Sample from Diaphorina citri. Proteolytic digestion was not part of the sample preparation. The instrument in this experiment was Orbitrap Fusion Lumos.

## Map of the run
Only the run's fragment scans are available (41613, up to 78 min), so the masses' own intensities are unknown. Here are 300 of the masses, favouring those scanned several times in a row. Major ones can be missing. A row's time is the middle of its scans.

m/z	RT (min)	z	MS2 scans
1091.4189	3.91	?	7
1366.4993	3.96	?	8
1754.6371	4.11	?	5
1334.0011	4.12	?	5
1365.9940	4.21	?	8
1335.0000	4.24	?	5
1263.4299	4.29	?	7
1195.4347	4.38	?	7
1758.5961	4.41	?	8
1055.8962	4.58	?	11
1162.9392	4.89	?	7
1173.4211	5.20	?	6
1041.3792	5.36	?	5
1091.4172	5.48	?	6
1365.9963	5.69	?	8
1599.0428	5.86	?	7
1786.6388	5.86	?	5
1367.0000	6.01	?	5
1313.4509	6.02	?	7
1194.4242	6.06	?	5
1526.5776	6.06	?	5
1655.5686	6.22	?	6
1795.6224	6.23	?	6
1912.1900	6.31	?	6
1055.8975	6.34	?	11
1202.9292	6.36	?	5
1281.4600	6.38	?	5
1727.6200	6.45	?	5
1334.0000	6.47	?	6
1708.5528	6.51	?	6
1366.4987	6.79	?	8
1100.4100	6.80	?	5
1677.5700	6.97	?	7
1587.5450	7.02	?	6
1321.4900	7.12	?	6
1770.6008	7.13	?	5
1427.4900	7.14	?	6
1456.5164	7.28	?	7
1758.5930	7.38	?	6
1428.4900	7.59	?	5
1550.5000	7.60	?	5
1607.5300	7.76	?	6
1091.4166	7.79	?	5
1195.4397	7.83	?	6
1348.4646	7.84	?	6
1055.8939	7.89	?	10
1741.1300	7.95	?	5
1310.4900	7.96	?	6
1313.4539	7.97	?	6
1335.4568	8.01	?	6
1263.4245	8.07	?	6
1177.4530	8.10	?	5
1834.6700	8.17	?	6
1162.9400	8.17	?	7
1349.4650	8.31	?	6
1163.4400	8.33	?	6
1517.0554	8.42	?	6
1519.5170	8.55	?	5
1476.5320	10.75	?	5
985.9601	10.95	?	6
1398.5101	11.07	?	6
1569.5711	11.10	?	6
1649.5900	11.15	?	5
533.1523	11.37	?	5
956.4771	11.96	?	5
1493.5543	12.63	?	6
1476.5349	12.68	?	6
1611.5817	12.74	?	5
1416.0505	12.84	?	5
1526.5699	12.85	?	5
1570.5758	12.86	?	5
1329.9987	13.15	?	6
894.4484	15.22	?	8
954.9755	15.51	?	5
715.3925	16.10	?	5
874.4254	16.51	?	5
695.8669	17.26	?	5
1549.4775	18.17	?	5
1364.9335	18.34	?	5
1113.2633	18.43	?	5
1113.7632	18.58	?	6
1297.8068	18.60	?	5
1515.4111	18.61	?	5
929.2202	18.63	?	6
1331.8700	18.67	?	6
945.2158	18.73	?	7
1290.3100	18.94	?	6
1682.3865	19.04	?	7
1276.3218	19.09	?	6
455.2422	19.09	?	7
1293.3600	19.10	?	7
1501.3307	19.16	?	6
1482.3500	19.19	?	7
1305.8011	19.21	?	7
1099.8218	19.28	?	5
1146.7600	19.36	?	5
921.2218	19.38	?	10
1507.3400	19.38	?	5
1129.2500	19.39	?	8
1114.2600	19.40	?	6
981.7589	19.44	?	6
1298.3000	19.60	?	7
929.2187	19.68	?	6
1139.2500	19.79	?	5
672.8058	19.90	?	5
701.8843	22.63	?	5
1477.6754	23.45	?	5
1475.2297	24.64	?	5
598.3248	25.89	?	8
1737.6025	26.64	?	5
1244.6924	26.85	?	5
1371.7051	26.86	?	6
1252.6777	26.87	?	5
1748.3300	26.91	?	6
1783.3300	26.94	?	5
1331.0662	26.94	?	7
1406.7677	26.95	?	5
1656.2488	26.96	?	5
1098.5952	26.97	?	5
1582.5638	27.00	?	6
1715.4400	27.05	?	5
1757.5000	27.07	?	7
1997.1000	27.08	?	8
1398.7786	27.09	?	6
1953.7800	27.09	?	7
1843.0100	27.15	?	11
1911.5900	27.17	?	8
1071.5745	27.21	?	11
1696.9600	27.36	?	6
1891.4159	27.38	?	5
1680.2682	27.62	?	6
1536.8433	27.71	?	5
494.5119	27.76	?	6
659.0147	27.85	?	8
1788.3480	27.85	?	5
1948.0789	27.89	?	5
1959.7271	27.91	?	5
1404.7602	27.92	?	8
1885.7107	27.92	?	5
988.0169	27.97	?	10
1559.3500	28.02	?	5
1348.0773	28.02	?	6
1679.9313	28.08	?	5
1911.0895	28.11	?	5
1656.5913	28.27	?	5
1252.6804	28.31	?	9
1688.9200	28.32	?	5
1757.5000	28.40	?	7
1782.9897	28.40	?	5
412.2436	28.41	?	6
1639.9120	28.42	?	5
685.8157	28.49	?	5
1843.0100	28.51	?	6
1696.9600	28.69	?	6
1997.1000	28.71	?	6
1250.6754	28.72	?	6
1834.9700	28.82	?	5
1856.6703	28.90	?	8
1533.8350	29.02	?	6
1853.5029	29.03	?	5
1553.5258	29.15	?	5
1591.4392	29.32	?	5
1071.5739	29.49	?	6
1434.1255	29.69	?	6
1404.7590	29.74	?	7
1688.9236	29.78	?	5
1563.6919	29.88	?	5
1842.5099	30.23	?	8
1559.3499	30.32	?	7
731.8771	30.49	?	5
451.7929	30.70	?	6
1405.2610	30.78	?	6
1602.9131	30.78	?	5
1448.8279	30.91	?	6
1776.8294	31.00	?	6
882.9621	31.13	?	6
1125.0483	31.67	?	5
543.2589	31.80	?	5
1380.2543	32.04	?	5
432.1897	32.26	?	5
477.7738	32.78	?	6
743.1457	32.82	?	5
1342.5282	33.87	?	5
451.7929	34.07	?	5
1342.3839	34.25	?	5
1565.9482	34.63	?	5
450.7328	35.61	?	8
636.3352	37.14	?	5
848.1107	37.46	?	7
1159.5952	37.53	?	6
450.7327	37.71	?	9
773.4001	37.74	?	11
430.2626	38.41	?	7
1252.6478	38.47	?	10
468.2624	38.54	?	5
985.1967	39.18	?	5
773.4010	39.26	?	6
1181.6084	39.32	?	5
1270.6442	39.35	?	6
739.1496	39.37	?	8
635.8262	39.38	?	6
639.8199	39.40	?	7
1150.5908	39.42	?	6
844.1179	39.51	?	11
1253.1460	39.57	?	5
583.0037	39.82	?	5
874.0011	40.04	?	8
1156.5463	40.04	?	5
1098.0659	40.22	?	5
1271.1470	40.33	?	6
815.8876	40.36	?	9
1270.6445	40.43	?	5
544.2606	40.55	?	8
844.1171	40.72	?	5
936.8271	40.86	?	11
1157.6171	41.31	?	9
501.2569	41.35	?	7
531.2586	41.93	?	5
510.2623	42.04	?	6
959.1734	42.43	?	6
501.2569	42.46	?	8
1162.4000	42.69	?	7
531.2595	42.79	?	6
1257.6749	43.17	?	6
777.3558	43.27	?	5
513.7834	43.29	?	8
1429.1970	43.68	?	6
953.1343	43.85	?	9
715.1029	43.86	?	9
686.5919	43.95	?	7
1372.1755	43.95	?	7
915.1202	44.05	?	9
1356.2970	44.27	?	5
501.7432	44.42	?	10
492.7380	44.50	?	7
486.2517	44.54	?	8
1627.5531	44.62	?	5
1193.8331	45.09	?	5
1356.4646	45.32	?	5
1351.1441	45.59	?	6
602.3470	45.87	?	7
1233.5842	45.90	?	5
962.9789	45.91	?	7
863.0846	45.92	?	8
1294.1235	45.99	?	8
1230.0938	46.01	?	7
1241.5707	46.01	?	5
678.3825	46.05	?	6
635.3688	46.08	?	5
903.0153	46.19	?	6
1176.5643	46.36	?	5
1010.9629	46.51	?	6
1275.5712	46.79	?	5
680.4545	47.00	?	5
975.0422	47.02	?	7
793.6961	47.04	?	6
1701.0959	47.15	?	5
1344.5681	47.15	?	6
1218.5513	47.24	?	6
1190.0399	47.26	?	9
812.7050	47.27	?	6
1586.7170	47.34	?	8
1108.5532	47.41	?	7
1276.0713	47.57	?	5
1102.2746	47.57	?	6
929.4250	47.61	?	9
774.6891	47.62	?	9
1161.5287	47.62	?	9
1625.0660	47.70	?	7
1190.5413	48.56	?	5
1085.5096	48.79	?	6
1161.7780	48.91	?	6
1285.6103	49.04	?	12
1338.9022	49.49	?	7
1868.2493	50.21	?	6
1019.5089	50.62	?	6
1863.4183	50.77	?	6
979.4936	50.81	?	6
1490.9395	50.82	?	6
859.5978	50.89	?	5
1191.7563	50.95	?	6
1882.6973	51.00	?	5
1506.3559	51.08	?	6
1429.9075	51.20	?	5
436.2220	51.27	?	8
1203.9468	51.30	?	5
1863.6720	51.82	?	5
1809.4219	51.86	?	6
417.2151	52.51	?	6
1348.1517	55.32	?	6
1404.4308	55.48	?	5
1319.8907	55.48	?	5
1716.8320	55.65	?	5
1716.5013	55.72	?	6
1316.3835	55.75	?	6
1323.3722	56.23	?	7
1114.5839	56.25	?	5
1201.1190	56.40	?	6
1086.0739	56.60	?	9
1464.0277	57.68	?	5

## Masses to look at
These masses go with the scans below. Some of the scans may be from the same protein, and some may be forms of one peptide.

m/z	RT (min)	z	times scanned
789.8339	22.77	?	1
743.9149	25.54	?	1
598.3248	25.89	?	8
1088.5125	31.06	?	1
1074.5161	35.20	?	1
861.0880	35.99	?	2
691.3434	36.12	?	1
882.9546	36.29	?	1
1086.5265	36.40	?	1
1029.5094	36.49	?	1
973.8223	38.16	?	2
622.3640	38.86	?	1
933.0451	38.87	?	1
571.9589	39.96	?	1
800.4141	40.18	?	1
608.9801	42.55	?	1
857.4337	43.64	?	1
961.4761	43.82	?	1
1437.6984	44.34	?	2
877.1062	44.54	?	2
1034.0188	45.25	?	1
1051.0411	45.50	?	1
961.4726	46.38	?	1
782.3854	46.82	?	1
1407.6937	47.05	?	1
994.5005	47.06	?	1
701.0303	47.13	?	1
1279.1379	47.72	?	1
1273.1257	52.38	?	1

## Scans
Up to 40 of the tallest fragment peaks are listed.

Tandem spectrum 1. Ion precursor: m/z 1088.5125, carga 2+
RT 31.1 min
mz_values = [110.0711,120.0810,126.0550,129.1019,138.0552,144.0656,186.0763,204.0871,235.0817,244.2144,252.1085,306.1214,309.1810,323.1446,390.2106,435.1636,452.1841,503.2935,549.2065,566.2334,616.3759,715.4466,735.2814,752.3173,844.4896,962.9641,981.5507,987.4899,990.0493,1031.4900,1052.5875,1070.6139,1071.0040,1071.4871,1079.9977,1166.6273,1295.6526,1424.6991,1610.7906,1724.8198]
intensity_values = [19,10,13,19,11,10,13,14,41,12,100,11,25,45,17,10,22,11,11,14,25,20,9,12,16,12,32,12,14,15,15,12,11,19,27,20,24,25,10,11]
Putative peptide: NHAENWEENAHEVLIRNT
Confidence: secure
Runners-up: n/a
Annotation:
* 110.07 = imm H
* 235.08 = b2-NH3
* 252.11 = b2
* 306.12 = b3-NH3
* 323.14 = b3
* 390.21 = y3
* 435.16 = b4-NH3
* 452.18 = b4
* 503.29 = y4
* 549.21 = b5-NH3
* 566.23 = b5
* 616.38 = y5
* 715.45 = y6
* 735.28 = b6-NH3
* 752.32 = b6
* 844.49 = y7
* 962.96 = y16(2+)
* 981.55 = y8
* 1031.49 = y17(2+)
* 1052.59 = y9
* 1080.00 = parent-NH3(2+)
* 1166.63 = y10
* 1295.65 = y11
* 1424.70 = y12
* 1610.79 = y13
* 1724.82 = y14

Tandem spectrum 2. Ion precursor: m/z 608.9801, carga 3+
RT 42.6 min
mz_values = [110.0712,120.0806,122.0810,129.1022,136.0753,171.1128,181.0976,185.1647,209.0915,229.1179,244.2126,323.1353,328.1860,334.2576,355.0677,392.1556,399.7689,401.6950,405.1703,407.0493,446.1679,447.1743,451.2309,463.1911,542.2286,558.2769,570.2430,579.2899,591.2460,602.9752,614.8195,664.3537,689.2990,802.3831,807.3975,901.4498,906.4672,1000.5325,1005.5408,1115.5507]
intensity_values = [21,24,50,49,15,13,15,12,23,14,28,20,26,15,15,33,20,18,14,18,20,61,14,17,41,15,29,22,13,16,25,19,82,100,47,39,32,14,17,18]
Putative peptide: QPNSAVLDVVIFHRDD
Confidence: secure
Runners-up: n/a
Annotation:
* 110.07 = imm H
* 120.08 = imm F
* 171.11 = int(AV)
* 209.09 = b2-NH3
* 229.12 = int(LD)
* 323.14 = b3-NH3
* 328.19 = int(VLD)
* 401.70 = y6(2+)
* 405.17 = y3
* 451.23 = y7(2+)
* 542.23 = y4
* 558.28 = y9(2+)
* 579.29 = b6-H2O
* 602.98 = parent-H2O(3+)
* 614.82 = y10(2+)
* 664.35 = y11(2+)
* 689.30 = y5
* 802.38 = y6
* 807.40 = b8-H2O
* 901.45 = y7
* 906.47 = b9-H2O
* 1005.54 = b10-H2O
* 1115.55 = y9

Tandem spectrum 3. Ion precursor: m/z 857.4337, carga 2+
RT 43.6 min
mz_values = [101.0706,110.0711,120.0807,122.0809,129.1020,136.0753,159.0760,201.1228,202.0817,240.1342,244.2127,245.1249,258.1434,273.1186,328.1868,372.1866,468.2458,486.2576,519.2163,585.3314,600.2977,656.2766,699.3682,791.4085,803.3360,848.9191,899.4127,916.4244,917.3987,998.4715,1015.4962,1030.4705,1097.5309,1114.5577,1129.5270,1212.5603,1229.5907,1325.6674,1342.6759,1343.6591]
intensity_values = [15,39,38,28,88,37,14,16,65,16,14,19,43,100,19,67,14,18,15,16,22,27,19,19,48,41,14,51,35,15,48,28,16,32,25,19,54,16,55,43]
Putative peptide: NSAVLDVVIFHRDDN
Confidence: secure
Runners-up: n/a
Annotation:
* 110.07 = imm H
* 120.08 = imm F
* 159.08 = int(SA)
* 202.08 = b2
* 240.13 = int(SAV-H2O)
* 245.12 = a3
* 258.14 = int(SAV)
* 273.12 = b3
* 328.19 = int(VLD)
* 372.19 = b4
* 468.25 = b5-NH3
* 519.22 = y4
* 600.30 = b6
* 656.28 = y5
* 699.37 = b7
* 791.41 = b14(2+)
* 803.34 = y6
* 848.92 = parent-NH3(2+)
* 916.42 = y7
* 998.47 = y8-NH3
* 1015.50 = y8
* 1097.53 = y9-NH3
* 1114.56 = y9
* 1212.56 = y10-NH3
* 1229.59 = y10
* 1342.68 = y11

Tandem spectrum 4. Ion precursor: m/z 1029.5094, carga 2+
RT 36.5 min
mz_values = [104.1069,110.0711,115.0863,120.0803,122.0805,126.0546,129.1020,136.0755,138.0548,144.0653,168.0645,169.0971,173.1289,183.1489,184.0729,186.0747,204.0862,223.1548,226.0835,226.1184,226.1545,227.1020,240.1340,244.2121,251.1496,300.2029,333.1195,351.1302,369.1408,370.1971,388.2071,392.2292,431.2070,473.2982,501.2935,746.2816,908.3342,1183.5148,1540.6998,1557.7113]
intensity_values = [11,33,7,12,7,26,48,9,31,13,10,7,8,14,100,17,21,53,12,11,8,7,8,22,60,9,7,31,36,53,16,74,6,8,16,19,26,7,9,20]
Putative peptide: HIHLPFWMNSEKYNKN
Confidence: uncertain
Runners-up: n/a
Annotation:
* 110.07 = imm H
* 120.08 = imm F
* 136.08 = imm Y
* 223.15 = a2
* 251.15 = b2
* 370.20 = b3-H2O
* 388.21 = b3
* 431.21 = int(PFW)
* 473.30 = a4
* 501.29 = b4
* 1540.70 = y12-NH3
* 1557.71 = y12

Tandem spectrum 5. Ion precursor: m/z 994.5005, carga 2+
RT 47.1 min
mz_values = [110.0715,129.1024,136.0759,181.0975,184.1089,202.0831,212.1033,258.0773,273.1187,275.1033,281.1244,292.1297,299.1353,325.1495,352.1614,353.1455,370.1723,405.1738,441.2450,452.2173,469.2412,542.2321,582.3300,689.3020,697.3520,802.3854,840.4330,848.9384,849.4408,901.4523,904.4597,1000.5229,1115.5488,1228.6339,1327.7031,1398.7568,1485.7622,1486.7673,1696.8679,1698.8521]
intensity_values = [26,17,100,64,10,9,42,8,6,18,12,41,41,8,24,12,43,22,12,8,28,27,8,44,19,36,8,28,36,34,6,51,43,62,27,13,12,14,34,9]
Against scan 2, the neutral mass is about 163.07 Da heavier. Recurring here: scan 2's y3, y4, y5, y6, y7 and y9.
Putative peptide: YQPNSAVLDVVIFHRDD
Confidence: secure
Runners-up: n/a
Annotation:
* 110.07 = imm H
* 136.08 = imm Y
* 184.11 = int(PN-CO)
* 202.08 = int(NS)
* 212.10 = int(PN)
* 273.12 = int(NSA)
* 275.10 = b2-NH3
* 281.12 = int(PNS-H2O)
* 292.13 = b2
* 299.14 = int(PNS)
* 370.17 = int(PNSA)
* 405.17 = y3
* 469.24 = int(PNSAV)
* 542.23 = y4
* 582.33 = int(PNSAVL)
* 689.30 = y5
* 802.39 = y6
* 848.94 = y15(2+)
* 849.44 = y15(2+)+i
* 901.45 = y7
* 904.46 = y16-NH3(2+)
* 1000.52 = y8
* 1115.55 = y9
* 1228.63 = y10
* 1327.70 = y11
* 1485.76 = y13
* 1486.77 = y13+i
* 1696.87 = y15

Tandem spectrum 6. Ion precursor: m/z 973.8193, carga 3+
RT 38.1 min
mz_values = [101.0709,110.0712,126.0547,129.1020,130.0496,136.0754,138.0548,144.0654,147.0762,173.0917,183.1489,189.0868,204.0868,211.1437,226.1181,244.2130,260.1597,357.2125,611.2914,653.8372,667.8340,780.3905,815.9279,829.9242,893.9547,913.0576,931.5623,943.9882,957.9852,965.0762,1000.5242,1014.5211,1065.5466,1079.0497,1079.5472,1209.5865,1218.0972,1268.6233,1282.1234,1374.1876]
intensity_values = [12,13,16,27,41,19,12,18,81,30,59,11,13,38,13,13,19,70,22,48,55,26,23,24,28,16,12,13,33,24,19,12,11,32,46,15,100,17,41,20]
Putative peptide: RYNLERMSNGLPQVQQIEYDQPIQ
Confidence: secure
Runners-up: n/a
Annotation:
* 101.07 = imm Q
* 130.05 = y1-NH3
* 136.08 = imm Y
* 147.08 = y1
* 183.15 = int(LP-CO)
* 211.14 = int(LP)
* 226.12 = int(PQ)
* 260.16 = y2
* 357.21 = y3
* 611.29 = b10(2+)
* 667.83 = b11(2+)
* 780.39 = b13(2+)
* 829.92 = b14(2+)
* 893.95 = b15(2+)
* 957.99 = b16(2+)
* 1014.52 = b17(2+)
* 1079.05 = b18(2+)
* 1079.55 = b18(2+)+i
* 1209.59 = b20-NH3(2+)
* 1218.10 = b20(2+)
* 1282.12 = b21(2+)

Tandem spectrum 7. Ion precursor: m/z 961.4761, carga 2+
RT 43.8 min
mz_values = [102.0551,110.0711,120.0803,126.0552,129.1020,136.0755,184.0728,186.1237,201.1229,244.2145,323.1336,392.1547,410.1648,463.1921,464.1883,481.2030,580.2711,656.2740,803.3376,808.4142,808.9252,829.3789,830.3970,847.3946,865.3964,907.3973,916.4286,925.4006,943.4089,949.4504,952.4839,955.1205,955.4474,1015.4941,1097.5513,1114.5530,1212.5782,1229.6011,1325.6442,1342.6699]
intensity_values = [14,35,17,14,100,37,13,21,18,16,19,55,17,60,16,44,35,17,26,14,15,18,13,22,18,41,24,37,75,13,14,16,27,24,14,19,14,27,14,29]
Compared with scan 3, the neutral mass is about 208.08 Da heavier. Shared peaks include scan 3's y5, y6, y7, y8, y9, y10 and y11. Shifted by that mass: that scan's b2 to 410.16 (b4 here), b3 to 481.20 (b5 here), b4 to 580.27 (b6 here).
Putative peptide: [Gln->pyro-Glu]-QPNSAVLDVVIFHRDDN
Confidence: secure
Runners-up: n/a
Annotation:
* 110.07 = imm H
* 120.08 = imm F
* 323.13 = b3
* 392.15 = b4-H2O
* 410.16 = b4
* 463.19 = b5-H2O
* 481.20 = b5
* 580.27 = b6
* 656.27 = y5
* 803.34 = y6
* 916.43 = y7
* 1015.49 = y8
* 1114.55 = y9
* 1229.60 = y10
* 1325.64 = y11-NH3
* 1342.67 = y11

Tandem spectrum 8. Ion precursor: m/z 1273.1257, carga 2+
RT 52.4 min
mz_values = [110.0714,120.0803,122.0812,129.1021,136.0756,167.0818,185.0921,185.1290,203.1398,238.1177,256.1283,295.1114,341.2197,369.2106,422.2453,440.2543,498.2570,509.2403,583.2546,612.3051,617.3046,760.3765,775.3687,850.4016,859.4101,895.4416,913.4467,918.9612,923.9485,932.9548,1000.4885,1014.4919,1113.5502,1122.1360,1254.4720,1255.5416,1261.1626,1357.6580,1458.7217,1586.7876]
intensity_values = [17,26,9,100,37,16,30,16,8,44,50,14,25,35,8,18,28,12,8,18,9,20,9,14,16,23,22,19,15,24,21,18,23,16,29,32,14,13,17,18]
Putative peptide: LAPSALENYQTMLRDPTFYMIA
Confidence: probable
Runners-up: n/a
Annotation:
* 120.08 = imm F
* 136.08 = imm Y
* 185.13 = b2
* 203.14 = y2
* 238.12 = int(APS-H2O)
* 256.13 = int(APS)
* 341.22 = a4
* 369.21 = b4
* 422.25 = b5-H2O
* 440.25 = b5
* 498.26 = int(PSALE)
* 509.24 = int(PTFY)
* 612.31 = int(PSALEN)
* 923.95 = y15-NH3(2+)
* 1113.55 = y9
* 1357.66 = y11
* 1458.72 = y12
* 1586.79 = y13

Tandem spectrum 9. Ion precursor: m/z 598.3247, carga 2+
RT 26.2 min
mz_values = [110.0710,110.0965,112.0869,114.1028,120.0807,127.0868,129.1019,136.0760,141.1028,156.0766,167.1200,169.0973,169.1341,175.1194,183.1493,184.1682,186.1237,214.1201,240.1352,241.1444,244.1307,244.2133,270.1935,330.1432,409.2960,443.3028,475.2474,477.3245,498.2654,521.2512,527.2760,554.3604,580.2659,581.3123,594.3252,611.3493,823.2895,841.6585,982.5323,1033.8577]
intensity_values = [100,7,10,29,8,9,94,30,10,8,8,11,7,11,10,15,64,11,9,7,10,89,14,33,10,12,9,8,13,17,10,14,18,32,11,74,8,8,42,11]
Putative peptide: KSPANLSQSPAP-[Amidated]
Confidence: uncertain
Runners-up: n/a
Annotation:
* 186.12 = y2
* 498.27 = b5
* 594.33 = b6-NH3
* 611.35 = b6

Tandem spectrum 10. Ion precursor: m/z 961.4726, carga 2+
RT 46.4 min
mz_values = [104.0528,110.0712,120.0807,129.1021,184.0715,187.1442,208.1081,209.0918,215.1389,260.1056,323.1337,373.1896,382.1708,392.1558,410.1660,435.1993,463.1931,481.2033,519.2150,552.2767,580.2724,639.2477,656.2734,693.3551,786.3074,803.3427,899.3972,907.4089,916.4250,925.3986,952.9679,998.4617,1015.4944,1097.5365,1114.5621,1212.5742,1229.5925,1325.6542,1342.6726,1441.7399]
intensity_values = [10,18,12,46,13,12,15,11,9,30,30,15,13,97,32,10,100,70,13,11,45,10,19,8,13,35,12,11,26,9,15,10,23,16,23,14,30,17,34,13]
The same precursor as scan 7, but 3 min later. Recurring here: that scan's b6, y5, y6, y7, y8, y9, y10 and y11.
Putative peptide: [Gln->pyro-Glu]-QPNSAVLDVVIFHRDDN
Confidence: secure
Runners-up: n/a
Annotation:
* 110.07 = imm H
* 120.08 = imm F
* 209.09 = b2
* 323.13 = b3
* 382.17 = a4
* 392.16 = b4-H2O
* 410.17 = b4
* 463.19 = b5-H2O
* 481.20 = b5
* 519.22 = y4
* 552.28 = a6
* 580.27 = b6
* 639.25 = y5-NH3
* 656.27 = y5
* 693.36 = b7
* 786.31 = y6-NH3
* 803.34 = y6
* 899.40 = y7-NH3
* 916.43 = y7
* 952.97 = parent-NH3(2+)
* 998.46 = y8-NH3
* 1015.49 = y8
* 1097.54 = y9-NH3
* 1114.56 = y9
* 1229.59 = y10
* 1325.65 = y11-NH3
* 1342.67 = y11
* 1441.74 = y12

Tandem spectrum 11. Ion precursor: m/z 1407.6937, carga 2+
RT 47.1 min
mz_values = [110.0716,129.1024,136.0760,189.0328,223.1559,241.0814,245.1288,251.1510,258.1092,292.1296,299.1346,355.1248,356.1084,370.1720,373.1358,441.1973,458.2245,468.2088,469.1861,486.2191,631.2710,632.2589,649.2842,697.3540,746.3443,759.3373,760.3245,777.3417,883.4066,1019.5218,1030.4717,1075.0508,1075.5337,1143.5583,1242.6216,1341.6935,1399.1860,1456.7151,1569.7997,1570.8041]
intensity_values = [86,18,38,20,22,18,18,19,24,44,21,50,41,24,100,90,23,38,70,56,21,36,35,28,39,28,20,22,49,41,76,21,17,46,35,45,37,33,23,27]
Putative peptide: QEDIYQPNSAVLDVVIFHRDDNNI
Confidence: secure
Runners-up: n/a
Annotation:
* 110.07 = imm H
* 136.08 = imm Y
* 241.08 = b2-NH3
* 258.11 = b2
* 292.13 = int(YQ)
* 299.13 = int(PNS)
* 355.12 = b3-H2O
* 356.11 = b3-NH3
* 370.17 = int(PNSA)
* 373.14 = b3
* 458.22 = a4
* 468.21 = b4-H2O
* 486.22 = b4
* 631.27 = b5-H2O
* 632.26 = b5-NH3
* 649.28 = b5
* 746.34 = y6
* 759.34 = b6-H2O
* 777.34 = b6
* 883.41 = y7
* 1019.52 = y18(2+)
* 1030.47 = y8
* 1143.56 = y9
* 1242.62 = y10
* 1341.69 = y11
* 1399.19 = parent-NH3(2+)
* 1456.72 = y12
* 1569.80 = y13
* 1570.80 = y13+i

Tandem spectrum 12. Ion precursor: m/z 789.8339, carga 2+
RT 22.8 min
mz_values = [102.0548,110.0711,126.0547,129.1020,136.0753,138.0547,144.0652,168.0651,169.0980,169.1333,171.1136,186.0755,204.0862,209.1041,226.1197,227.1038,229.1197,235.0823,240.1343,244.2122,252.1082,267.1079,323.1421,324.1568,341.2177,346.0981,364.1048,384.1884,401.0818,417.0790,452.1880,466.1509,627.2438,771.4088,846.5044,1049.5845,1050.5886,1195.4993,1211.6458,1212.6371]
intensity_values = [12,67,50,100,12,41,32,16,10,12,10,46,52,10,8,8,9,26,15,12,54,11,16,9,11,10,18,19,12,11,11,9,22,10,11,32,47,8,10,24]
Compared with scan 1, the neutral mass is about 597.36 Da lighter. Recurring here: that scan's b2, b3 and b4. Shifted by that mass: that scan's y8 to 384.19 (y3 here).
Putative peptide: NHAENWEENAHEV
Confidence: probable
Runners-up: n/a
Annotation:
* 102.05 = imm E
* 110.07 = imm H
* 229.12 = y2-H2O
* 235.08 = b2-NH3
* 252.11 = b2
* 323.14 = b3
* 384.19 = y3
* 452.19 = b4

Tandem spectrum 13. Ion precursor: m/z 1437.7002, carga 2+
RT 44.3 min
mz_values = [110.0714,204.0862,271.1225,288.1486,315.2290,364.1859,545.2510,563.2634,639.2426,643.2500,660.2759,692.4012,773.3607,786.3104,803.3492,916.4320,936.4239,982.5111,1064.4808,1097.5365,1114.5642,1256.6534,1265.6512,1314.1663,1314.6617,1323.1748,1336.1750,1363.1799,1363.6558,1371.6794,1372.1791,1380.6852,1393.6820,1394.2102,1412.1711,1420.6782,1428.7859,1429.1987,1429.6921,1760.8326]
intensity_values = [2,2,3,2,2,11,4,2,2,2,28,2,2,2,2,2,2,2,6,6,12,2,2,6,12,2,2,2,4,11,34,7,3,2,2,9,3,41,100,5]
Compared with scan 3, the neutral mass is about 1160.53 Da heavier. The peaks in common include that scan's y6, y7 and y9. Moved by the same mass, divided by the ion's charge: scan 3's b6 to 1760.83 (b15 here), b14(2+) to 1371.68 (b23(2+) here).
Putative peptide: MRQEDIYQPNSAVLDVVIFHRDDN
Confidence: secure
Runners-up: n/a
Annotation:
* 110.07 = imm H
* 271.12 = b2-NH3
* 288.15 = b2
* 545.25 = b4
* 639.24 = y5-NH3
* 643.25 = b5-NH3
* 660.28 = b5
* 773.36 = b6
* 786.31 = y6-NH3
* 803.35 = y6
* 916.43 = y7
* 936.42 = b7
* 1064.48 = b8
* 1097.54 = y9-NH3
* 1114.56 = y9
* 1256.65 = b21(2+)
* 1314.17 = b22(2+)
* 1314.66 = b22(2+)+i
* 1363.18 = b23-NH3(2+)
* 1363.66 = y23-NH3(2+)
* 1371.68 = b23(2+)
* 1372.18 = y23(2+)
* 1429.20 = parent-NH3(2+)
* 1429.69 = parent-NH3(2+)+i
* 1760.83 = b15

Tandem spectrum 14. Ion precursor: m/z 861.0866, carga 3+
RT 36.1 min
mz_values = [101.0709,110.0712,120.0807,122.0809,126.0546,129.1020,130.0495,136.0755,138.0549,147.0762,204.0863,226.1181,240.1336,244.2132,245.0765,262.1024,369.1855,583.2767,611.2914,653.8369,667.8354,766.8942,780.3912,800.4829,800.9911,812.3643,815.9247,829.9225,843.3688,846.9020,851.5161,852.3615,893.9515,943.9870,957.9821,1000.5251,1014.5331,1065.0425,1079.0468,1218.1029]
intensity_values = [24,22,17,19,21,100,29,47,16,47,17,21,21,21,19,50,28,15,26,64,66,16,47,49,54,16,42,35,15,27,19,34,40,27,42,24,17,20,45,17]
Compared with scan 6, the neutral mass is about 338.20 Da lighter. Shared peaks include scan 6's b13(2+), b14(2+), b15(2+), b16(2+), b17(2+), b18(2+), b20(2+) and y1.
Putative peptide: RYNLERMSNGLPQVQQIEYDQ
Confidence: secure
Runners-up: n/a
Annotation:
* 101.07 = imm Q
* 130.05 = y1-NH3
* 136.08 = imm Y
* 147.08 = y1
* 226.12 = int(PQ)
* 245.08 = y2-NH3
* 262.10 = y2
* 611.29 = b10(2+)
* 667.84 = b11(2+)
* 780.39 = b13(2+)
* 829.92 = b14(2+)
* 893.95 = b15(2+)
* 957.98 = b16(2+)
* 1014.53 = b17(2+)
* 1079.05 = b18(2+)
* 1218.10 = b20(2+)

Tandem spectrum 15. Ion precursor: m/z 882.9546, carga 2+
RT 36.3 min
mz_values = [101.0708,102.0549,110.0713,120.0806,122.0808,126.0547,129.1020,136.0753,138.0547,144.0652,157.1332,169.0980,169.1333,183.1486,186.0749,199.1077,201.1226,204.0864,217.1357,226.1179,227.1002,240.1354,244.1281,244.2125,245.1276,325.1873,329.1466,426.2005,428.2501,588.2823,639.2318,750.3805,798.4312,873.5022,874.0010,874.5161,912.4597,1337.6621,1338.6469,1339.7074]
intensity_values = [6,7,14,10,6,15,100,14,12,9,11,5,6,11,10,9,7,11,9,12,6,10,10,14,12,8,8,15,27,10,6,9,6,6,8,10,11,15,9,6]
Putative peptide: AIKDPMGSSKPINPFY
Confidence: probable
Runners-up: n/a
Annotation:
* 120.08 = imm F
* 136.08 = imm Y
* 157.13 = a2
* 325.19 = int(PIN)
* 329.15 = y2
* 426.20 = y3
* 428.25 = b4
* 588.28 = int(PMGSSK)
* 750.38 = y6
* 1337.66 = y12
* 1339.71 = b13

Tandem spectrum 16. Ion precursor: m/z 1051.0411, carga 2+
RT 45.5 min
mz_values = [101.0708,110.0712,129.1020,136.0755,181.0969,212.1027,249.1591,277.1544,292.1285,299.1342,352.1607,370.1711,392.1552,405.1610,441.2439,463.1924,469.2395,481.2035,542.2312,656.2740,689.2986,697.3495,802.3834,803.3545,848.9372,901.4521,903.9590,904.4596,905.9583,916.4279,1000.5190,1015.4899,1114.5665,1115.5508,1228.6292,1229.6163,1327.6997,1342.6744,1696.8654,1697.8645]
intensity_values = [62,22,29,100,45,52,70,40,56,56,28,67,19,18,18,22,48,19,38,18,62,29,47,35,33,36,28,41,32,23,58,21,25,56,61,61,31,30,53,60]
Against scan 5, the neutral mass is about 113.08 Da heavier. Shared peaks include that scan's y6, y7, y8, y9, y10, y11, y15 and y15(2+).
Putative peptide: IYQPNSAVLDVVIFHRDD
Confidence: secure
Runners-up: n/a
Annotation:
* 101.07 = imm Q
* 110.07 = imm H
* 136.08 = imm Y
* 212.10 = int(PN)
* 249.16 = a2
* 277.15 = b2
* 292.13 = int(YQ)
* 299.13 = int(PNS)
* 370.17 = int(PNSA)
* 469.24 = int(PNSAV)
* 542.23 = y4
* 689.30 = y5
* 802.38 = y6
* 848.94 = y15(2+)
* 901.45 = y7
* 903.96 = y16-H2O(2+)
* 904.46 = y16-NH3(2+)
* 1000.52 = y8
* 1115.55 = y9
* 1228.63 = y10
* 1327.70 = y11
* 1696.87 = y15
* 1697.86 = y15+i

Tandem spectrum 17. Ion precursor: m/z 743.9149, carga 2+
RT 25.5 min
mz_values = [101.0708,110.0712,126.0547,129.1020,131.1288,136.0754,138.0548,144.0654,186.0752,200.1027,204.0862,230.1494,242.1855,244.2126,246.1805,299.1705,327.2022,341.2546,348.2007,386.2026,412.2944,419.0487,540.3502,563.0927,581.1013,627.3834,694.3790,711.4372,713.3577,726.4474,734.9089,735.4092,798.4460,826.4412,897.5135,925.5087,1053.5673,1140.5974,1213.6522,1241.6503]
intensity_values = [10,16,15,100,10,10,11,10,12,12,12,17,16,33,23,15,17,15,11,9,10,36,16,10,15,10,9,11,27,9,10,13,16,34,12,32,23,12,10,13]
Putative peptide: RAVEEQIVQSTKV
Confidence: secure
Runners-up: n/a
Annotation:
* 101.07 = imm Q
* 246.18 = y2
* 713.36 = b6
* 734.91 = parent-H2O(2+)
* 735.41 = parent-H2O(2+)+i
* 798.45 = a7
* 826.44 = b7
* 897.51 = a8
* 925.51 = b8
* 1053.57 = b9
* 1140.60 = b10
* 1213.65 = a11
* 1241.65 = b11

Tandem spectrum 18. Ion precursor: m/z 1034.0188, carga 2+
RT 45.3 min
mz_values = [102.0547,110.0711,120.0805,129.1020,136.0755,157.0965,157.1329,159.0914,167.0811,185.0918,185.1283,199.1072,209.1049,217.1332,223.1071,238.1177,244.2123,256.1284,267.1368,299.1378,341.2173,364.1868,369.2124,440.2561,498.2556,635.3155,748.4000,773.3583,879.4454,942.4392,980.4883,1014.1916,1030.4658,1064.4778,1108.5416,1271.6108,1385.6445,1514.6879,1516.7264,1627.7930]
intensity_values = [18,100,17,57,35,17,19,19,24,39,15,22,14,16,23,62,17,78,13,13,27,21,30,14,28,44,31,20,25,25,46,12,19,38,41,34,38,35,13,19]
Relative to scan 8, this peptide measures about 478.21 Da lighter. The peaks in common include scan 8's b2, b4 and b5. Moved by the same mass: scan 8's y11 to 879.45 (y7 here), y12 to 980.49 (y8 here).
Putative peptide: LAPSALENYQTMLRDPTF
Confidence: secure
Runners-up: n/a
Annotation:
* 102.05 = imm E
* 120.08 = imm F
* 136.08 = imm Y
* 157.10 = int(PS-CO)
* 157.13 = a2
* 167.08 = int(PS-H2O)
* 185.09 = int(PS)
* 185.13 = b2
* 199.11 = int(PT)
* 238.12 = int(APS-H2O)
* 256.13 = int(APS)
* 267.14 = y2
* 341.22 = a4
* 364.19 = y3
* 369.21 = b4
* 440.26 = b5
* 498.26 = int(PSALE)
* 635.32 = y5
* 748.40 = y6
* 879.45 = y7
* 942.44 = b9-NH3
* 980.49 = y8
* 1108.54 = y9
* 1271.61 = y10
* 1385.64 = y11
* 1514.69 = y12
* 1627.79 = y13

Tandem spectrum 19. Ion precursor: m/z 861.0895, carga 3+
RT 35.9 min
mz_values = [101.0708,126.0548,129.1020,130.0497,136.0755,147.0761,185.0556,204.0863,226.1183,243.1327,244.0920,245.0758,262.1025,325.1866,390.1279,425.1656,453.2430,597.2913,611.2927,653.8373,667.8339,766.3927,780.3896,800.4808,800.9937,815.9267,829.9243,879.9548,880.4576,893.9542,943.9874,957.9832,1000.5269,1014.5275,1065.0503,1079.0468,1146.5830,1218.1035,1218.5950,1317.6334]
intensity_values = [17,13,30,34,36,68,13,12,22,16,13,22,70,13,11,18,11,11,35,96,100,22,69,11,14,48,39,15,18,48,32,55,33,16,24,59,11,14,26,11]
The same precursor as scan 14 and at about the same time. Recurring here: that scan's b13(2+), b14(2+), b15(2+), b16(2+), b17(2+), b18(2+), y1 and y2.
Putative peptide: RYNLERMSNGLPQVQQIEYDQ
Confidence: secure
Runners-up: n/a
Annotation:
* 101.07 = imm Q
* 130.05 = y1-NH3
* 136.08 = imm Y
* 147.08 = y1
* 226.12 = int(PQ)
* 243.13 = int(LE)
* 244.09 = y2-H2O
* 245.08 = y2-NH3
* 262.10 = y2
* 325.19 = int(PQV)
* 425.17 = y3
* 453.24 = int(PQVQ)
* 611.29 = b10(2+)
* 667.83 = b11(2+)
* 780.39 = b13(2+)
* 829.92 = b14(2+)
* 893.95 = b15(2+)
* 957.98 = b16(2+)
* 1014.53 = b17(2+)
* 1079.05 = b18(2+)
* 1317.63 = b11-NH3

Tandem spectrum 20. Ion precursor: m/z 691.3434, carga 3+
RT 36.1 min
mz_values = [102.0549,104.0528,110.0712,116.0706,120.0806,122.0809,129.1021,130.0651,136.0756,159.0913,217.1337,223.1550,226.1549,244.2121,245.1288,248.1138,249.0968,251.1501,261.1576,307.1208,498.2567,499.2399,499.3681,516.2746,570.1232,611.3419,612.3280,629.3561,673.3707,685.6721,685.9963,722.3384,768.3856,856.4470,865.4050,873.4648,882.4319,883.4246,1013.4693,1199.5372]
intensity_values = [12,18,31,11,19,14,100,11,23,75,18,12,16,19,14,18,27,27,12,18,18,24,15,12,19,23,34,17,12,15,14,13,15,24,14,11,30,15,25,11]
Putative peptide: QHIHLPFWMNSEKYNK
Confidence: probable
Runners-up: n/a
Annotation:
* 102.05 = imm E
* 104.05 = imm M
* 110.07 = imm H
* 120.08 = imm F
* 129.10 = y1-H2O
* 136.08 = imm Y
* 159.09 = imm W
* 217.13 = int(PF-CO)
* 223.16 = int(HI-CO)
* 245.13 = int(PF)
* 248.11 = b2-H2O
* 249.10 = b2-NH3
* 251.15 = int(HI)
* 261.16 = y2
* 498.26 = b4-H2O
* 499.24 = b4-NH3
* 516.27 = b4
* 611.34 = b5-H2O
* 612.33 = b5-NH3
* 629.36 = b5
* 685.67 = parent-NH3(3+)
* 722.34 = y11(2+)
* 768.39 = y6
* 856.45 = b7-NH3
* 865.41 = y7-NH3
* 873.46 = b7
* 882.43 = y7
* 1013.47 = y8
* 1199.54 = y9

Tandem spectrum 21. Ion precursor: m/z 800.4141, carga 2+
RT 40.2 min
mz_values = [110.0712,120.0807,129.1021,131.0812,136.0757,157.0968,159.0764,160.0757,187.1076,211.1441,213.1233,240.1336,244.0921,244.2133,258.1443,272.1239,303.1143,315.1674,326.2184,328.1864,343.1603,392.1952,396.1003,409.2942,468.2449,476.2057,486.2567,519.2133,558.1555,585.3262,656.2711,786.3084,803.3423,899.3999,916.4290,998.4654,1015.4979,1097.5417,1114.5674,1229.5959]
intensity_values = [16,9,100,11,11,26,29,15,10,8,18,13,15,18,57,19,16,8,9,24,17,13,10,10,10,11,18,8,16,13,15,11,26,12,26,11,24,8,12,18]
Relative to scan 3, the neutral mass is about 114.04 Da lighter. The peaks in common include that scan's y4, y5, y6, y7, y8, y9 and y10. Moved by the same mass: that scan's b3 to 159.08 (b2 here), b4 to 258.14 (b3 here), b6 to 486.26 (b5 here), b7 to 585.33 (b6 here).
Putative peptide: SAVLDVVIFHRDDN
Confidence: secure
Runners-up: n/a
Annotation:
* 110.07 = imm H
* 120.08 = imm F
* 131.08 = a2
* 159.08 = b2
* 240.13 = b3-H2O
* 258.14 = b3
* 328.19 = int(VLD)
* 468.24 = b5-H2O
* 486.26 = b5
* 519.21 = y4
* 585.33 = b6
* 656.27 = y5
* 786.31 = y6-NH3
* 803.34 = y6
* 899.40 = y7-NH3
* 916.43 = y7
* 998.47 = y8-NH3
* 1015.50 = y8
* 1097.54 = y9-NH3
* 1114.57 = y9
* 1229.60 = y10

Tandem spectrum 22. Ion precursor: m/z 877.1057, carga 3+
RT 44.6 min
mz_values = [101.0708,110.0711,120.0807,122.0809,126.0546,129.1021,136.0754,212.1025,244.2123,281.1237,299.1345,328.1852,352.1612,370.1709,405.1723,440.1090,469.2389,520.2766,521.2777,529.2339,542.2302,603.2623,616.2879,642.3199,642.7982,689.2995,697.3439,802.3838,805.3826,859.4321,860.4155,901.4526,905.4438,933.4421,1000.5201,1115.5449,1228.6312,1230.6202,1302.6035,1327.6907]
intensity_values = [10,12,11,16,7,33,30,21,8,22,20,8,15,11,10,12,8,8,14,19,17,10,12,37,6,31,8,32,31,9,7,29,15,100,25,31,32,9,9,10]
Relative to scan 16, this peptide measures about 528.23 Da heavier. Shared peaks include that scan's y4, y5, y6, y7, y8, y9, y10 and y11. Moved by the same mass: scan 16's b2 to 805.38 (b6 here).
Putative peptide: RQEDIYQPNSAVLDVVIFHRDD
Confidence: secure
Runners-up: n/a
Annotation:
* 101.07 = imm Q
* 110.07 = imm H
* 120.08 = imm F
* 136.08 = imm Y
* 212.10 = int(PN)
* 281.12 = int(PNS-H2O)
* 299.13 = int(PNS)
* 328.19 = int(VLD)
* 370.17 = int(PNSA)
* 405.17 = y3
* 469.24 = int(PNSAV)
* 529.23 = b4
* 542.23 = y4
* 616.29 = b10(2+)
* 642.32 = b5
* 642.80 = b11-H2O(2+)
* 689.30 = y5
* 802.38 = y6
* 805.38 = b6
* 901.45 = y7
* 905.44 = a7
* 933.44 = b7
* 1000.52 = y8
* 1115.54 = y9
* 1228.63 = y10
* 1302.60 = b11
* 1327.69 = y11

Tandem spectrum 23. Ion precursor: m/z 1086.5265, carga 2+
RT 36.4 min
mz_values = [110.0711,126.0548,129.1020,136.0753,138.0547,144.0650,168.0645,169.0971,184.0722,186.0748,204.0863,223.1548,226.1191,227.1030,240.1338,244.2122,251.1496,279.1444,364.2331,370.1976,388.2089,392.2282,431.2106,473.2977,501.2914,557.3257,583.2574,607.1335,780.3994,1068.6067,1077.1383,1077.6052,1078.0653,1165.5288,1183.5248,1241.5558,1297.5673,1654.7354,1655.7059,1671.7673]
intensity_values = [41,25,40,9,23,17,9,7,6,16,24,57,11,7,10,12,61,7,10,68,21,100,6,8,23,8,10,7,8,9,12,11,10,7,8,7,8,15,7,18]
Putative peptide: HIHLPFWMNSEKYNKNN
Confidence: probable
Runners-up: n/a
Annotation:
* 110.07 = imm H
* 136.08 = imm Y
* 223.15 = a2
* 251.15 = b2
* 364.23 = int(IHL)
* 370.20 = b3-H2O
* 388.21 = b3
* 431.21 = int(PFW)
* 473.30 = a4
* 501.29 = b4
* 780.40 = y6
* 1241.56 = y10
* 1654.74 = y13-NH3
* 1671.77 = y13

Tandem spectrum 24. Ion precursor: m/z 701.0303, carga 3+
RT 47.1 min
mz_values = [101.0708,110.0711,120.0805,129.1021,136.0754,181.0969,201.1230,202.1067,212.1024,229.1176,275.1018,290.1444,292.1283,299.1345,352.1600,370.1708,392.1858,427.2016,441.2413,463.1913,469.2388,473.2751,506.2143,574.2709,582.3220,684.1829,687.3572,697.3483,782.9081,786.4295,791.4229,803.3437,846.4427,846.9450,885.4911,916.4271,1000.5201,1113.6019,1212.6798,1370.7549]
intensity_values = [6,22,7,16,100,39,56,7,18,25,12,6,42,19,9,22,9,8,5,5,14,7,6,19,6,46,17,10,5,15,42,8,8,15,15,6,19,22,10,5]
Putative peptide: DIYQPNSAVLDVVIFHRD
Confidence: secure
Runners-up: n/a
Annotation:
* 101.07 = imm Q
* 110.07 = imm H
* 120.08 = imm F
* 136.08 = imm Y
* 201.12 = a2
* 212.10 = int(PN)
* 229.12 = b2
* 290.14 = y2
* 292.13 = int(YQ)
* 299.13 = int(PNS)
* 370.17 = int(PNSA)
* 392.19 = b3
* 427.20 = y3
* 469.24 = int(PNSAV)
* 574.27 = y4
* 582.32 = int(PNSAVL)
* 687.36 = y5
* 782.91 = y14-NH3(2+)
* 786.43 = y6
* 791.42 = y14(2+)
* 846.44 = y15-H2O(2+)
* 846.95 = y15-NH3(2+)
* 885.49 = y7
* 1000.52 = y8
* 1113.60 = y9
* 1212.68 = y10
* 1370.75 = y12

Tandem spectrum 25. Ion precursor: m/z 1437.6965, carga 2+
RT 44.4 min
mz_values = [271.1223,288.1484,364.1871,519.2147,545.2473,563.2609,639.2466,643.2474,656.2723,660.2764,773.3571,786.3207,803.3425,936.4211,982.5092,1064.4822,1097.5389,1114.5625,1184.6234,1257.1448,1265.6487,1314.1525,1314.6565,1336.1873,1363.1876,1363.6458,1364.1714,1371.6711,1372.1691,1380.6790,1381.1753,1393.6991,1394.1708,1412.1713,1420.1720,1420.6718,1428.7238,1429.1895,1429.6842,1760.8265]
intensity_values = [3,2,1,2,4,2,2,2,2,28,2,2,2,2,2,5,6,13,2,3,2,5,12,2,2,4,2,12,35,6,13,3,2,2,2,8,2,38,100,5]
Same precursor as scan 13 and at about the same time. Shared peaks include scan 13's b7, b8, b15, b22(2+), b23(2+), y6, y9 and y23(2+).
Putative peptide: MRQEDIYQPNSAVLDVVIFHRDDN
Confidence: secure
Runners-up: n/a
Annotation:
* 271.12 = b2-NH3
* 288.15 = b2
* 519.21 = y4
* 545.25 = b4
* 639.25 = y5-NH3
* 643.25 = b5-NH3
* 656.27 = y5
* 660.28 = b5
* 773.36 = b6
* 786.32 = y6-NH3
* 803.34 = y6
* 936.42 = b7
* 1064.48 = b8
* 1097.54 = y9-NH3
* 1114.56 = y9
* 1314.15 = b22(2+)
* 1314.66 = b22(2+)+i
* 1371.67 = b23(2+)
* 1372.17 = y23(2+)
* 1429.19 = parent-NH3(2+)
* 1429.68 = parent-NH3(2+)+i
* 1760.83 = b15

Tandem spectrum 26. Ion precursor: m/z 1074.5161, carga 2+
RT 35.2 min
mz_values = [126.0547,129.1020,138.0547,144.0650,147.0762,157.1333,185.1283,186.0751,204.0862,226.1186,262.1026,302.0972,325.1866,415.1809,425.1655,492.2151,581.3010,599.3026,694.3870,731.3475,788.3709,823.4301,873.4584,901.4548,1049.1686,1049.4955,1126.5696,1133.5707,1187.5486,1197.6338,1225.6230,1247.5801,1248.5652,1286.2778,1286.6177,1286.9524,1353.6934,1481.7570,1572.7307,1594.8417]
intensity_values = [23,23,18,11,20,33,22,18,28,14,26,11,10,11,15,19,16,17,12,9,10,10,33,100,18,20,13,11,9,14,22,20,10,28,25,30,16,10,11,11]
Compared with scan 19, this peptide measures about 433.23 Da lighter. Shared peaks include scan 19's y1, y2 and y3.
Putative peptide: LERMSNGLPQVQQIEYDQ
Confidence: probable
Runners-up: n/a
Annotation:
* 147.08 = y1
* 262.10 = y2
* 325.19 = int(PQV)
* 425.17 = y3
* 581.30 = int(PQVQQ)
* 599.30 = b5-H2O
* 694.39 = int(PQVQQI)
* 731.35 = b6
* 788.37 = b7
* 873.46 = a8
* 901.45 = b8
* 1126.57 = b10
* 1197.63 = a11
* 1225.62 = b11
* 1247.58 = y10
* 1353.69 = b12
* 1481.76 = b13
* 1594.84 = b14

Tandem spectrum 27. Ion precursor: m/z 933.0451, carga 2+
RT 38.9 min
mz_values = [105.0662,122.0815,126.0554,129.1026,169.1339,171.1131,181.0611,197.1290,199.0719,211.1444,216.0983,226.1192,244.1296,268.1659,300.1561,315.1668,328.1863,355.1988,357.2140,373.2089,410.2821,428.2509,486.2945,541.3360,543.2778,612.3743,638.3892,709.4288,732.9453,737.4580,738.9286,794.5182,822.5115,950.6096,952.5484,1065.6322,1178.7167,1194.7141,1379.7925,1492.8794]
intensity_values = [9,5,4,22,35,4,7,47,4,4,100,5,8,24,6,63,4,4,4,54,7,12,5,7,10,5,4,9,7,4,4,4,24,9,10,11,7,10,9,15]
Putative peptide: SQVLDKPLAKLGEIPVAS
Confidence: probable
Runners-up: n/a
Annotation:
* 169.13 = int(PV-CO)
* 171.11 = int(LG)
* 197.13 = int(PV)
* 199.07 = b2-NH3
* 211.14 = int(PL)
* 216.10 = b2
* 244.13 = int(DK)
* 268.17 = int(PVA)
* 300.16 = int(LGE)
* 315.17 = b3
* 328.19 = int(VLD)
* 355.20 = y4-H2O
* 357.21 = int(LDK)
* 373.21 = y4
* 428.25 = b4
* 486.29 = y5
* 543.28 = b5
* 952.55 = b9
* 1194.71 = y12
* 1379.79 = b13
* 1492.88 = b14

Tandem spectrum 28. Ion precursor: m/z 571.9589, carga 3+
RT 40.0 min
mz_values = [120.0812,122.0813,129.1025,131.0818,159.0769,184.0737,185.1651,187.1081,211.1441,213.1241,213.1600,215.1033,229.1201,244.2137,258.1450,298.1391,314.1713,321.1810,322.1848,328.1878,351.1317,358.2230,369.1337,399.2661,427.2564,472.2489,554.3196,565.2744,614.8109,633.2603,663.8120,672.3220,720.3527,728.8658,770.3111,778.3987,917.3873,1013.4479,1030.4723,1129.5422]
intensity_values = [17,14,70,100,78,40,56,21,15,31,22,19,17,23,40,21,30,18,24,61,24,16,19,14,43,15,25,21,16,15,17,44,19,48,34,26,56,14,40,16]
Compared with scan 21, the neutral mass is about 114.04 Da heavier. Recurring here: scan 21's b2 and b3. Moved by the same mass: scan 21's y4 to 633.26 (y5 here), y6 to 917.39 (y7 here), y7 to 1030.47 (y8 here), y8 to 1129.54 (y9 here).
Putative peptide: SAVLDVVIFHRDDNN
Confidence: secure
Runners-up: n/a
Annotation:
* 120.08 = imm F
* 131.08 = a2
* 159.08 = b2
* 185.17 = int(VL-CO)
* 187.11 = int(DV-CO)
* 213.16 = int(VL)
* 215.10 = int(DV)
* 229.12 = int(LD)
* 258.15 = b3
* 314.17 = int(DVV)
* 328.19 = int(VLD)
* 427.26 = int(VLDV)
* 554.32 = int(IFHR)
* 565.27 = y9(2+)
* 614.81 = y10(2+)
* 633.26 = y5
* 663.81 = y11-NH3(2+)
* 672.32 = y11(2+)
* 720.35 = y12-NH3(2+)
* 728.87 = y12(2+)
* 778.40 = y13(2+)
* 917.39 = y7
* 1013.45 = y8-NH3
* 1030.47 = y8
* 1129.54 = y9

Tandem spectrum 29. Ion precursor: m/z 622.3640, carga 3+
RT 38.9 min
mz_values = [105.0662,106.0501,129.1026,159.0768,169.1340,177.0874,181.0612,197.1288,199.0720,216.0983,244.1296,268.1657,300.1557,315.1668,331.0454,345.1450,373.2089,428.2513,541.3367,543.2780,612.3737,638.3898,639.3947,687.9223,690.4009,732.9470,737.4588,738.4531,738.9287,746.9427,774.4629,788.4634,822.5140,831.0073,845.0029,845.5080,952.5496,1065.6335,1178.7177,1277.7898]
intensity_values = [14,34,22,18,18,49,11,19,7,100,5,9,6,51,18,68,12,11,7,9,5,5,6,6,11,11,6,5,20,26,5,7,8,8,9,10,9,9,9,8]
Same neutral mass as scan 27, at another charge and at about the same time. Shared peaks include that scan's b2, b3, b4, b5, b9 and y4.
Putative peptide: SQVLDKPLAKLGEIPVAS
Confidence: secure
Runners-up: n/a
Annotation:
* 106.05 = y1
* 159.08 = y2-H2O
* 169.13 = int(PV-CO)
* 177.09 = y2
* 197.13 = int(PV)
* 199.07 = b2-NH3
* 216.10 = b2
* 244.13 = int(DK)
* 268.17 = int(PVA)
* 300.16 = int(LGE)
* 315.17 = b3
* 373.21 = y4
* 428.25 = b4
* 543.28 = b5
* 690.40 = b13(2+)
* 746.94 = b14(2+)
* 845.00 = b16(2+)
* 845.51 = b16(2+)+i
* 952.55 = b9

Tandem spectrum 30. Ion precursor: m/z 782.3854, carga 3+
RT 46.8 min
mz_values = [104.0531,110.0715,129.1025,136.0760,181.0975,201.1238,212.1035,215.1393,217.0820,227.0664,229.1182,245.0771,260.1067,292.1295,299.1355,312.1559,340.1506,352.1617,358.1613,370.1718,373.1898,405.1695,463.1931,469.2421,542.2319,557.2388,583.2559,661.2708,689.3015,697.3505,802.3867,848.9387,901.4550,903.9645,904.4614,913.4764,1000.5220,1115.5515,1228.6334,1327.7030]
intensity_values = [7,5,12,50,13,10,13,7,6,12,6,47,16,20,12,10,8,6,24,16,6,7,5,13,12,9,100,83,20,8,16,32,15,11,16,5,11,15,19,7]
Compared with scan 16, this peptide measures about 244.07 Da heavier. Recurring here: that scan's y5, y6, y7, y8, y9, y10, y11 and y15(2+).
Putative peptide: EDIYQPNSAVLDVVIFHRDD
Confidence: secure
Runners-up: n/a
Annotation:
* 110.07 = imm H
* 136.08 = imm Y
* 201.12 = int(DI-CO)
* 212.10 = int(PN)
* 217.08 = a2
* 227.07 = b2-H2O
* 229.12 = int(DI)
* 245.08 = b2
* 292.13 = int(YQ)
* 299.14 = int(PNS)
* 340.15 = b3-H2O
* 358.16 = b3
* 370.17 = int(PNSA)
* 405.17 = y3
* 469.24 = int(PNSAV)
* 542.23 = y4
* 689.30 = y5
* 802.39 = y6
* 848.94 = y15(2+)
* 901.46 = y7
* 903.96 = y16-H2O(2+)
* 904.46 = y16-NH3(2+)
* 1000.52 = y8
* 1115.55 = y9
* 1228.63 = y10
* 1327.70 = y11

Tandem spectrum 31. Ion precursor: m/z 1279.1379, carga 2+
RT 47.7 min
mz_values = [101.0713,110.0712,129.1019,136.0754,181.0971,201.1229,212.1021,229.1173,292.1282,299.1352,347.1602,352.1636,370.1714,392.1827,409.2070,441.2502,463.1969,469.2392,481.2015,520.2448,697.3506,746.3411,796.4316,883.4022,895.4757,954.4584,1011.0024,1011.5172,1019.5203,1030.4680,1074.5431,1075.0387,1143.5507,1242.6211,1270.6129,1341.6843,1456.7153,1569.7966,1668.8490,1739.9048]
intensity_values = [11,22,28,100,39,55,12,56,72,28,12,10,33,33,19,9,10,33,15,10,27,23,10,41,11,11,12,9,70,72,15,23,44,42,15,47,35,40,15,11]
Against scan 11, the neutral mass is about 257.11 Da lighter. Shared peaks include scan 11's y7, y8, y9, y10, y11, y12, y13 and y18(2+). Shifted by that mass: scan 11's b5 to 392.18 (b3 here).
Putative peptide: DIYQPNSAVLDVVIFHRDDNNI
Confidence: secure
Runners-up: n/a
Annotation:
* 101.07 = imm Q
* 110.07 = imm H
* 136.08 = imm Y
* 201.12 = a2
* 212.10 = int(PN)
* 229.12 = b2
* 292.13 = int(YQ)
* 299.14 = int(PNS)
* 370.17 = int(PNSA)
* 392.18 = b3
* 469.24 = int(PNSAV)
* 520.24 = b4
* 746.34 = y6
* 883.40 = y7
* 1011.00 = y18-NH3(2+)
* 1019.52 = y18(2+)
* 1030.47 = y8
* 1074.54 = y19-H2O(2+)
* 1075.04 = y19-NH3(2+)
* 1143.55 = y9
* 1242.62 = y10
* 1270.61 = parent-NH3(2+)
* 1341.68 = y11
* 1456.72 = y12
* 1569.80 = y13
* 1739.90 = y15

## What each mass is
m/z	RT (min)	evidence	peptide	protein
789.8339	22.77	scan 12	NHAENWEENAHEV	Pleiotrophin-A-like isoform X1 (A0A1S4EFZ1)
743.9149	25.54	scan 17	RAVEEQIVQSTKV	Aspartate, glycine, lysine and serine-rich protein (A0A3Q0IZR5)
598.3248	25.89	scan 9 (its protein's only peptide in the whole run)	KSPANLSQSPAP-[Amidated] (uncertain)	LOW QUALITY PROTEIN: AP-2 complex subunit alpha (A0A3Q0J7R1), if the peptide is right (rests on one peptide)
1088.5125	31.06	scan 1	NHAENWEENAHEVLIRNT	Pleiotrophin-A-like isoform X1 (A0A1S4EFZ1)
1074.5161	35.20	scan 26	LERMSNGLPQVQQIEYDQ	Allergen Cr-PI (A0A1S4EI64)
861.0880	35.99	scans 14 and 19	RYNLERMSNGLPQVQQIEYDQ	Allergen Cr-PI (A0A1S4EI64)
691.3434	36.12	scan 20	QHIHLPFWMNSEKYNK	Allergen Cr-PI (A0A1S4EI64)
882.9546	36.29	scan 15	AIKDPMGSSKPINPFY	Allergen Cr-PI (A0A1S4EI64)
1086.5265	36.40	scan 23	HIHLPFWMNSEKYNKNN	Allergen Cr-PI (A0A1S4EI64)
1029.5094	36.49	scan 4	HIHLPFWMNSEKYNKN (uncertain)	Allergen Cr-PI (A0A1S4EI64), if the peptide is right
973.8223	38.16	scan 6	RYNLERMSNGLPQVQQIEYDQPIQ	Allergen Cr-PI (A0A1S4EI64)
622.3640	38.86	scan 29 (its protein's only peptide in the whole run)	SQVLDKPLAKLGEIPVAS	40S ribosomal protein S3 (Q0PWV7) (rests on one peptide)
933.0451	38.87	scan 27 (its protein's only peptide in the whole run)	SQVLDKPLAKLGEIPVAS	40S ribosomal protein S3 (Q0PWV7) (rests on one peptide)
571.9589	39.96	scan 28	SAVLDVVIFHRDDNN	Allergen Cr-PI (A0A1S4EI64)
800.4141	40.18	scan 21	SAVLDVVIFHRDDN	Allergen Cr-PI (A0A1S4EI64)
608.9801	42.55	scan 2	QPNSAVLDVVIFHRDD	Allergen Cr-PI (A0A1S4EI64)
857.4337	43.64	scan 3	NSAVLDVVIFHRDDN	Allergen Cr-PI (A0A1S4EI64)
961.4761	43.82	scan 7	[Gln->pyro-Glu]-QPNSAVLDVVIFHRDDN	Allergen Cr-PI (A0A1S4EI64)
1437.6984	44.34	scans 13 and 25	MRQEDIYQPNSAVLDVVIFHRDDN	Allergen Cr-PI (A0A1S4EI64)
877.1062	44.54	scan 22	RQEDIYQPNSAVLDVVIFHRDD	Allergen Cr-PI (A0A1S4EI64)
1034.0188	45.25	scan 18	LAPSALENYQTMLRDPTF	Allergen Cr-PI (A0A1S4EI64)
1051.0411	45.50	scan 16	IYQPNSAVLDVVIFHRDD	Allergen Cr-PI (A0A1S4EI64)
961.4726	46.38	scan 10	[Gln->pyro-Glu]-QPNSAVLDVVIFHRDDN	Allergen Cr-PI (A0A1S4EI64)
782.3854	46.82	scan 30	EDIYQPNSAVLDVVIFHRDD	Allergen Cr-PI (A0A1S4EI64)
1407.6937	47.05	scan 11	QEDIYQPNSAVLDVVIFHRDDNNI	Allergen Cr-PI (A0A1S4EI64)
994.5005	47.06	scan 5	YQPNSAVLDVVIFHRDD	Allergen Cr-PI (A0A1S4EI64)
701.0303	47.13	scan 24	DIYQPNSAVLDVVIFHRD	Allergen Cr-PI (A0A1S4EI64)
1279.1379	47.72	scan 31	DIYQPNSAVLDVVIFHRDDNNI	Allergen Cr-PI (A0A1S4EI64)
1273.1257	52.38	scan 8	LAPSALENYQTMLRDPTFYMIA	Allergen Cr-PI (A0A1S4EI64)

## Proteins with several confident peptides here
- Scans 1 and 12: 2 peptides of Pleiotrophin-A-like isoform X1 (LOC103512635, A0A1S4EFZ1). These scans cover residues 20-37 of its 154 residues.
- Scans 2, 3, 5, 6, 7, 8, 10, 11, 13, 14, 15, 16, 18, 19, 20, 21, 22, 23, 24, 25, 26, 28, 30 and 31: 21 peptides of Allergen Cr-PI (LOC103514781, A0A1S4EI64). These scans cover residues 236-253, 386-409, 471-486, 530-551 and 990-1015 of its 1078 residues. Scan 4 may belong here too.